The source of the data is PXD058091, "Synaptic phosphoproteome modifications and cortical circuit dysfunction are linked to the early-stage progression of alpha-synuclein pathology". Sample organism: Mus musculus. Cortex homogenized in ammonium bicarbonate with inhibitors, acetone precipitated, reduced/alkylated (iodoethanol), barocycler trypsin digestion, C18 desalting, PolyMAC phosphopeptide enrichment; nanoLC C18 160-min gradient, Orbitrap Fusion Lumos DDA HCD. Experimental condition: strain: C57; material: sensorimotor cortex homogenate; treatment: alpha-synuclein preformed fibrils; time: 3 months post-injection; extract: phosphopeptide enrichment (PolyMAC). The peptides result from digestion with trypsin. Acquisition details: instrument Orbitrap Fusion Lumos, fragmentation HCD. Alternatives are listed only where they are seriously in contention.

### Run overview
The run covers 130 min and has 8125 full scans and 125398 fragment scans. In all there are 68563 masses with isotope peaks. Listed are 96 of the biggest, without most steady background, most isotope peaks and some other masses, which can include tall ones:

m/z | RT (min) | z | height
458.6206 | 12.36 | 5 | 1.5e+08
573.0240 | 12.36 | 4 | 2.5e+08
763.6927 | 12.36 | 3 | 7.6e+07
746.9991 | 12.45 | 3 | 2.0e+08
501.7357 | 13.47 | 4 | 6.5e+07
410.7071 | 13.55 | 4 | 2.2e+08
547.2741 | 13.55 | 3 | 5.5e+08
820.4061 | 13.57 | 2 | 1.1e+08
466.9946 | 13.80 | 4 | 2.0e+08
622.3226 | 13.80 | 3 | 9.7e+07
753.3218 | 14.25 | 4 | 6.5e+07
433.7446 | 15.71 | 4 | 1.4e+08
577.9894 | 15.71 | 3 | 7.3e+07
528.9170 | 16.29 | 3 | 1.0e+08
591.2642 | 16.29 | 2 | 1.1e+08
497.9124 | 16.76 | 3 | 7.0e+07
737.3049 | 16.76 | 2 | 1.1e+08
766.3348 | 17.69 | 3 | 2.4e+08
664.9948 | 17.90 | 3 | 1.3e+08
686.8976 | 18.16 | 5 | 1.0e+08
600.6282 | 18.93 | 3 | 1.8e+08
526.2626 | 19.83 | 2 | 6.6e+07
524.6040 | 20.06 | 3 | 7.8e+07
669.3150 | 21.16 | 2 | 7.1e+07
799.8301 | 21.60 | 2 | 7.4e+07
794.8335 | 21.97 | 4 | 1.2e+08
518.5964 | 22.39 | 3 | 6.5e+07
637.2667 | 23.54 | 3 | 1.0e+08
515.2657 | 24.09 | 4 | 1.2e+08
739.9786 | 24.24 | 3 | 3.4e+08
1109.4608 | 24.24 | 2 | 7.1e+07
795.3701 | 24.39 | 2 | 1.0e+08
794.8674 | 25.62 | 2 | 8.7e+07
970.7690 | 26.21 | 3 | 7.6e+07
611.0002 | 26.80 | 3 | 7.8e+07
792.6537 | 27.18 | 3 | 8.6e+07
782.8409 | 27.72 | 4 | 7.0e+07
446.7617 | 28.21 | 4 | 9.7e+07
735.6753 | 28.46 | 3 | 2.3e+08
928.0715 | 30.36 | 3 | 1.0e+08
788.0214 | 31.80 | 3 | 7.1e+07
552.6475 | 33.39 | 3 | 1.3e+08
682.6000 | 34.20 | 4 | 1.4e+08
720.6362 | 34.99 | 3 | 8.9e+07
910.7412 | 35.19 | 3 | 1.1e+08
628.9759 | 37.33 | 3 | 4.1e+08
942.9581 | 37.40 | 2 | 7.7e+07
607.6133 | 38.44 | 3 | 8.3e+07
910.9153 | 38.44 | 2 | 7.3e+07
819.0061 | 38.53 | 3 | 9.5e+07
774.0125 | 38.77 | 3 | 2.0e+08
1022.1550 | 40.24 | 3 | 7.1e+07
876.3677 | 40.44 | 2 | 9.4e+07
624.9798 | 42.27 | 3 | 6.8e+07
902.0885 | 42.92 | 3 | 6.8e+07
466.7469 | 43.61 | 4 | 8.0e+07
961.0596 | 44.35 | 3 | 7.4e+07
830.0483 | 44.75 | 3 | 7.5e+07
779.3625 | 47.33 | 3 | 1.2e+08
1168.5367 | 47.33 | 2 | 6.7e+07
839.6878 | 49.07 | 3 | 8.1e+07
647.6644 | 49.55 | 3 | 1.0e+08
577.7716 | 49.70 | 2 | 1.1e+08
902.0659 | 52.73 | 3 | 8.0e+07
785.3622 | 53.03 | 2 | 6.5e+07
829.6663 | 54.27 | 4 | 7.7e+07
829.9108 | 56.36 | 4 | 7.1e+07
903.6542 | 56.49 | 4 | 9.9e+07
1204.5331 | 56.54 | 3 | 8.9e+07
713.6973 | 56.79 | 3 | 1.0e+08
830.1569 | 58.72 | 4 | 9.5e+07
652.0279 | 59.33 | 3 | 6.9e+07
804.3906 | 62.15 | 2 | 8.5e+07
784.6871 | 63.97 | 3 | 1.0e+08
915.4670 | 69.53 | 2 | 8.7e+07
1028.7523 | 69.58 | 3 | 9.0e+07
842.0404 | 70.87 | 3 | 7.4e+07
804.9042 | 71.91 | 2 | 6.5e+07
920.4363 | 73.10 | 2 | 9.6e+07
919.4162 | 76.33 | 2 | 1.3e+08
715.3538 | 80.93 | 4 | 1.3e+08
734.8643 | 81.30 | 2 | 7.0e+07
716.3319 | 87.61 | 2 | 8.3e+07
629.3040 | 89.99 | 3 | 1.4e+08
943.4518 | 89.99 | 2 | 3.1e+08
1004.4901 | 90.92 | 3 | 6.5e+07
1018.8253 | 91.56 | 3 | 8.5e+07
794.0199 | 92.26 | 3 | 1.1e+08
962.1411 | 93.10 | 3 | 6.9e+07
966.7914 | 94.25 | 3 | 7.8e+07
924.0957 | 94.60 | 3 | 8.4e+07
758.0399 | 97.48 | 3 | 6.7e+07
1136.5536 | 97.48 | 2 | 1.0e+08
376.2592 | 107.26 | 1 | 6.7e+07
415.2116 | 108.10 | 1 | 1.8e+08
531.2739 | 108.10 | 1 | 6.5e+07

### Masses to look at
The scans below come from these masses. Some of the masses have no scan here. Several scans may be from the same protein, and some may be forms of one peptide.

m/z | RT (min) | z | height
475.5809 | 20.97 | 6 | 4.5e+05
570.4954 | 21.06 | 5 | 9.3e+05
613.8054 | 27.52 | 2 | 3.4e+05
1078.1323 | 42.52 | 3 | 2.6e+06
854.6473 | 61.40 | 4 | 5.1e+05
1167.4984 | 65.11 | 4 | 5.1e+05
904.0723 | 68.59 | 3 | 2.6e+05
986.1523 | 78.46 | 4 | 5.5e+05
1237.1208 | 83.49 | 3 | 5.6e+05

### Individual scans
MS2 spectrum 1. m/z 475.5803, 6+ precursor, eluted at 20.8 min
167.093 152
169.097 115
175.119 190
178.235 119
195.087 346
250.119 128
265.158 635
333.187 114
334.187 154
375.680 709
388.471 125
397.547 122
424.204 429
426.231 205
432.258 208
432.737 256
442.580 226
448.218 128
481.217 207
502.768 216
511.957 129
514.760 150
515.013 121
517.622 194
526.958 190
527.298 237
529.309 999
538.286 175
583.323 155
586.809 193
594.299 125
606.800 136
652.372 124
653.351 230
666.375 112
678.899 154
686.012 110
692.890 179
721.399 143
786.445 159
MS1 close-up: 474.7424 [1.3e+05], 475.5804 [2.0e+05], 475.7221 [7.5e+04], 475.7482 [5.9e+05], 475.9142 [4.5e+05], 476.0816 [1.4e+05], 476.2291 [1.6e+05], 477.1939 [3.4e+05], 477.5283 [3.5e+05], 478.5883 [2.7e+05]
Fragment ions:
  175.119 y1
  432.258 y4
  529.309 y5
  265.158 y5 2+
  666.375 y6
  432.737 y8 2+
  424.204 y12 3+
  686.012 y19 3+
  195.087 b2
  481.217 b5
  594.299 b6
  721.399 b14 2+
  526.958 b15 3+
  502.768 y10-H3PO4 2+
  538.286 y11-H3PO4 2+
  586.809 y12-H3PO4 2+
  167.093 a2
  169.097 internal PA
Peptide matches:
1. GHSAQIAKPIRPGQHPAAS(ph)PTHPGTVR (confidence 0.95)
Protein: Kinesin-1 heavy chain (Kif5b, Q61768)

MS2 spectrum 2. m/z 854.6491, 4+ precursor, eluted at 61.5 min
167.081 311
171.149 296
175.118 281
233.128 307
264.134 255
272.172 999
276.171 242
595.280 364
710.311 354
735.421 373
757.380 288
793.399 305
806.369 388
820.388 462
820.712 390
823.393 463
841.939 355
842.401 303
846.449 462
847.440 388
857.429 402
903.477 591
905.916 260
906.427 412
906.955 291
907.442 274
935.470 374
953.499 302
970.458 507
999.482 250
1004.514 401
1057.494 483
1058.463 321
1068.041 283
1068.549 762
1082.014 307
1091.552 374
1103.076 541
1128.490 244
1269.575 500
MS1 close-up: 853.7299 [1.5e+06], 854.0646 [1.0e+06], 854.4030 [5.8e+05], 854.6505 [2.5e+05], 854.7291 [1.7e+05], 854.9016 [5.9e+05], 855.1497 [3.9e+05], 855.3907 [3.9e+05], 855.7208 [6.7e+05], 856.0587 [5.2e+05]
Fragment ions:
  175.118 y1
  272.172 y2
  276.171 b2
  806.369 b14 2+
  905.916 b16 2+
  846.449 y8-H3PO4
  903.477 y9-H3PO4
  1004.514 y10-H3PO4
  1091.552 y11-H3PO4
  757.380 b14-H3PO4 2+
Peptide matches:
1. KFSLQERPAGS(ph)C(cam)LGAQVGPYSTGPASHIS(ph)PR (confidence 0.45)
2. KFS(ph)LQERPAGSC(cam)LGAQVGPYSTGPASHIS(ph)PR (confidence 0.30)
3. KFSLQERPAGS(ph)C(cam)LGAQVGPYSTGPAS(ph)HISPR (confidence 0.10)
4. KFS(ph)LQERPAGSC(cam)LGAQVGPYSTGPAS(ph)HISPR (confidence 0.05)
The doubt is over which residue is modified.
Protein: Calcium/calmodulin-dependent protein kinase kinase 1 (Camkk1, Q8VBY2)

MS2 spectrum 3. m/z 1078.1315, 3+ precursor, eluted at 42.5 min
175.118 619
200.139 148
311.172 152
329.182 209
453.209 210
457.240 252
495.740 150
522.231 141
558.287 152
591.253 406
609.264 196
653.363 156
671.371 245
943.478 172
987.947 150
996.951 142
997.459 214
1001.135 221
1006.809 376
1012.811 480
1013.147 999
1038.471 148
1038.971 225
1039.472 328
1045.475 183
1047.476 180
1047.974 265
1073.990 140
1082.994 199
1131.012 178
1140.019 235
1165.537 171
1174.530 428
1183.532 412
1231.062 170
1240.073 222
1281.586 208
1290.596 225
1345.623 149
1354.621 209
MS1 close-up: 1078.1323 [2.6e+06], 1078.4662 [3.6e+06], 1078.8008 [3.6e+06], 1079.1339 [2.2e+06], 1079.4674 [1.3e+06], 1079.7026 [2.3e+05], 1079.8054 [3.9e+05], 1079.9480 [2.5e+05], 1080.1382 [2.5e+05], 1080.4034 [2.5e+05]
Fragment ions:
  175.118 y1
  453.209 y3
  200.139 b2
  329.182 b3
  457.240 b5
  558.287 b6
  671.371 b7
  943.478 b10
  522.231 y4-H3PO4
  609.264 y5-H3PO4
  311.172 b3-H2O
  653.363 b7-H2O
  1045.475 parent-H3PO4 3+
Peptide matches:
1. KAEGATLSNATGAVESTSQAGDRGS(ph)VSS(ph)YDR (confidence 0.20)
2. KAEGATLSNATGAVESTS(ph)QAGDRGSVSS(ph)YDR (confidence 0.20)
3. KAEGATLSNATGAVES(ph)TSQAGDRGSVSS(ph)YDR (confidence 0.15)
4. KAEGATLSNAT(ph)GAVESTSQAGDRGSVSS(ph)YDR (confidence 0.10)
The doubt is over which residue is modified.
Protein: Protein kinase C and casein kinase substrate in neurons protein 1 (Pacsin1, Q61644), if the peptide is right

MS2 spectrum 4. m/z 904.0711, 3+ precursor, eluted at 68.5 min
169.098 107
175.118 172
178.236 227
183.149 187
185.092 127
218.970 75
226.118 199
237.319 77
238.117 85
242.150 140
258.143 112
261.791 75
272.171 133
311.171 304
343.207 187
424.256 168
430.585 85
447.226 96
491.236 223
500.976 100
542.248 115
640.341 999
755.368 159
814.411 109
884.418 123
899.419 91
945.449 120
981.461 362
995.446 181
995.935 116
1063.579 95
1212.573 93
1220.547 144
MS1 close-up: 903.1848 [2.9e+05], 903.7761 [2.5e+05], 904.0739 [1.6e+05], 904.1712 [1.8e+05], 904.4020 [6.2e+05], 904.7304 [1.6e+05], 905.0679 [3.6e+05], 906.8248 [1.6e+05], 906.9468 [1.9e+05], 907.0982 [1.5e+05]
Fragment ions:
  175.118 y1
  272.171 y2
  343.207 y3
  640.341 y6
  755.368 y7
  884.418 y8
  981.461 y9
  491.236 y9 2+
  242.150 b3
  169.098 internal PA
  542.248 internal PISED
Peptide matches:
1. GAIYS(ph)IPISEDGGGGSSTPEDPAEAPR (confidence 0.30)
2. GAIYSIPISEDGGGGS(ph)STPEDPAEAPR (confidence 0.15)
3. GAIYSIPIS(ph)EDGGGGSSTPEDPAEAPR (confidence 0.10)
4. GAIYSIPISEDGGGGSST(ph)PEDPAEAPR (confidence 0.10)
The doubt is over which residue is modified.
Protein: Brevican core protein (Bcan, Q61361), if the peptide is right

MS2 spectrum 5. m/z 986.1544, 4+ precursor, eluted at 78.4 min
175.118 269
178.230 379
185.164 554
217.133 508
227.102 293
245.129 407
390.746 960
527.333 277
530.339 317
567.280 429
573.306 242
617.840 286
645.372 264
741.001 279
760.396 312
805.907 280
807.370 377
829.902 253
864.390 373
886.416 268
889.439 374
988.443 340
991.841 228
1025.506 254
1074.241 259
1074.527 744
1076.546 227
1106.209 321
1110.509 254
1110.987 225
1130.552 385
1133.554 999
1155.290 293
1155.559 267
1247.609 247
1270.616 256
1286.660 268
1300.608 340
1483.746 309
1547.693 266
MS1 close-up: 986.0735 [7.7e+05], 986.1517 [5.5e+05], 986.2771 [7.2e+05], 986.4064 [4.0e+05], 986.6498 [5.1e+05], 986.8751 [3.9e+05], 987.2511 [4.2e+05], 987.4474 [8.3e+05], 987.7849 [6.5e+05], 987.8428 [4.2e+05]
Fragment ions:
  175.118 y1
  530.339 y5
  645.372 y6
  760.396 y7
  889.439 y8
  1133.554 y10
  567.280 y10 2+
  1247.609 y11
  1547.693 y15
  988.443 y20 2+
  1110.509 y22 2+
  1300.608 y12-H2O
Peptide matches:
1. GQT(ph)YATEWSDDESGNPFGGNEAN(deam)GGANPFEDDAKGVR with an M+1 precursor (confidence 0.80)
2. GQT(ph)YATEWSDDESGNPFGGN(deam)EANGGANPFEDDAKGVR with an M+1 precursor (confidence 0.10)
Protein: Protein kinase C and casein kinase substrate in neurons protein 1 (Pacsin1, Q61644)

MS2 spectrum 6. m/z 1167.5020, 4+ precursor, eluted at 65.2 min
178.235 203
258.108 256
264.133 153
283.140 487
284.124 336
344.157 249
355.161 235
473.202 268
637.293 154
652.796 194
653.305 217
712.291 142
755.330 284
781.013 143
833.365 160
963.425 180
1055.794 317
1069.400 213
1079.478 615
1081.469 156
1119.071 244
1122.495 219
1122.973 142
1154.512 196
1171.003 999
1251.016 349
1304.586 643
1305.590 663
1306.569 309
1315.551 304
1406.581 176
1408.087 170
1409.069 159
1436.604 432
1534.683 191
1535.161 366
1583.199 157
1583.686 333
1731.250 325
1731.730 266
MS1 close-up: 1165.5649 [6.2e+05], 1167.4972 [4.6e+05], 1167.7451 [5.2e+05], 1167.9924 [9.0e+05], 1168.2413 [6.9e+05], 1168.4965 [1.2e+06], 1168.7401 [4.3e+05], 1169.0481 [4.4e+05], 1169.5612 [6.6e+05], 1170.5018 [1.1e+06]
Fragment ions:
  712.291 y11 2+
  833.365 y13 2+
  963.425 y15 2+
  1122.495 y18 2+
  1171.003 y19 2+
  781.013 y19 3+
  1251.016 y20 2+
  1408.087 y22 2+
  1436.604 y23 2+
  1534.683 y25 2+
  1583.199 y26 2+
  1055.794 y26 3+
  344.157 b3
  473.202 b4
  755.330 b7
  258.108 internal DAA
  283.140 internal PGQ
  284.124 internal EPG
  355.161 internal QEP
Peptide matches:
1. TNQEPGQPDAAPES(ph)PPVGWQC(cam)PGC(cam)TFINKPTRPGC(cam)EMC(cam)C(cam)R (confidence 0.90)
Protein: RanBP-type and C3HC4-type zinc finger-containing protein 1 (Rbck1, Q9WUB0)

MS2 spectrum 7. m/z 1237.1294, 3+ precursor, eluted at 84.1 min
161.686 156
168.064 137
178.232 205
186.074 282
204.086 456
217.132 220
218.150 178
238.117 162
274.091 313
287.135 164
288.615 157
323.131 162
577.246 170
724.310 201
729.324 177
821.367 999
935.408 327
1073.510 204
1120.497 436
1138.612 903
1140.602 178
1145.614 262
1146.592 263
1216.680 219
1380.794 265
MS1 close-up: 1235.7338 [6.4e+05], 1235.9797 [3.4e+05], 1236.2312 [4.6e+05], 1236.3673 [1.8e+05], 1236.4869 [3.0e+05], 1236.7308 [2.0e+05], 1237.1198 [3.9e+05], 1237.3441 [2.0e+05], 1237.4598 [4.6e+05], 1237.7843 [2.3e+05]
Fragment ions:
  218.150 y2
  577.246 y5
  724.310 y6
  821.367 y7
  935.408 y8
  1120.497 y11
  287.135 b3
Peptide matches:
1. GQTYATEWS(ph)DDES(ph)GNPFGGNEANGGANPFEDDAK with an M+2 precursor (confidence 0.10)
2. GQTYAT(ph)EWS(ph)DDESGNPFGGNEANGGANPFEDDAK with an M+2 precursor (confidence 0.10)
3. GQTYAT(ph)EWSDDES(ph)GNPFGGNEANGGANPFEDDAK with an M+2 precursor (confidence 0.10)
4. GQTY(ph)AT(ph)EWSDDESGNPFGGNEAN(deam)GGANPFEDDAK with an M+1 precursor (confidence 0.05)
Protein: Protein kinase C and casein kinase substrate in neurons protein 1 (Pacsin1, Q61644), if the peptide is right

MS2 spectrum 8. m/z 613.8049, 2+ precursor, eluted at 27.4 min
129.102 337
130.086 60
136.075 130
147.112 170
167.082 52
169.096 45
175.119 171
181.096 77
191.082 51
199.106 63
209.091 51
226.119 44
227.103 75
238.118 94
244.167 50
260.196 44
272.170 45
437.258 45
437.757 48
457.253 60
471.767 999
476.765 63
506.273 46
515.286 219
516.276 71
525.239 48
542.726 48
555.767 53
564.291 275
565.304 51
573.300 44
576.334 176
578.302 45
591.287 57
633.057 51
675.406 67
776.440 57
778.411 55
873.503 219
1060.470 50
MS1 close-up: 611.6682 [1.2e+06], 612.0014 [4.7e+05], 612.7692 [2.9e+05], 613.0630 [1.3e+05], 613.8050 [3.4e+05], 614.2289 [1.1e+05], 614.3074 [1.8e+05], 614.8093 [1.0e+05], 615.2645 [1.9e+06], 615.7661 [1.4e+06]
Fragment ions:
  147.112 y1
  260.196 y2
  576.334 y5
  675.406 y6
  873.503 y8
  437.258 y8 2+
  129.102 y1-H2O
  130.086 y1-NH3
  471.767 y9-H3PO4 2+
  515.286 y10-H3PO4 2+
  169.096 b2-H2O
  181.096 internal PT-H2O
  199.106 internal PT
  437.757 y8 2+ isotope
Peptide matches:
1. VSS(ph)PTVNTTLK (confidence 0.75)
2. VS(ph)SPTVNTTLK (confidence 0.20)
The doubt is over which residue is modified.
Protein: Kinesin light chain 4 (Klc4, Q9DBS5)

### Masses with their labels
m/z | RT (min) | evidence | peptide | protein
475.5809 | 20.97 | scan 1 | GHSAQIAKPIRPGQHPAAS(ph)PTHPGTVR | Kif5b
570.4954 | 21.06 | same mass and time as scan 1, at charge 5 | GHSAQIAKPIRPGQHPAAS(ph)PTHPGTVR | Kif5b
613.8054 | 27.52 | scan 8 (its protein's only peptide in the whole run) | VSS(ph)PTVNTTLK (site uncertain) | Klc4 (rests on one peptide)
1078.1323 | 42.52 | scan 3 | KAEGATLSNATGAVESTSQAGDRGS(ph)VSS(ph)YDR (only a guess) | Pacsin1, if the peptide is right
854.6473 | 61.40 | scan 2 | KFSLQERPAGS(ph)C(cam)LGAQVGPYSTGPASHIS(ph)PR (site uncertain) | Camkk1
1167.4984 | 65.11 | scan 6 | TNQEPGQPDAAPES(ph)PPVGWQC(cam)PGC(cam)TFINKPTRPGC(cam)EMC(cam)C(cam)R | Rbck1
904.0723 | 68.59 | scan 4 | GAIYS(ph)IPISEDGGGGSSTPEDPAEAPR (only a guess) | Bcan, if the peptide is right
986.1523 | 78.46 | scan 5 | GQT(ph)YATEWSDDESGNPFGGNEAN(deam)GGANPFEDDAKGVR with an M+1 precursor (uncertain) | Pacsin1
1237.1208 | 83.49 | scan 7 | GQTYATEWS(ph)DDES(ph)GNPFGGNEANGGANPFEDDAK with an M+2 precursor (only a guess) | Pacsin1, if the peptide is right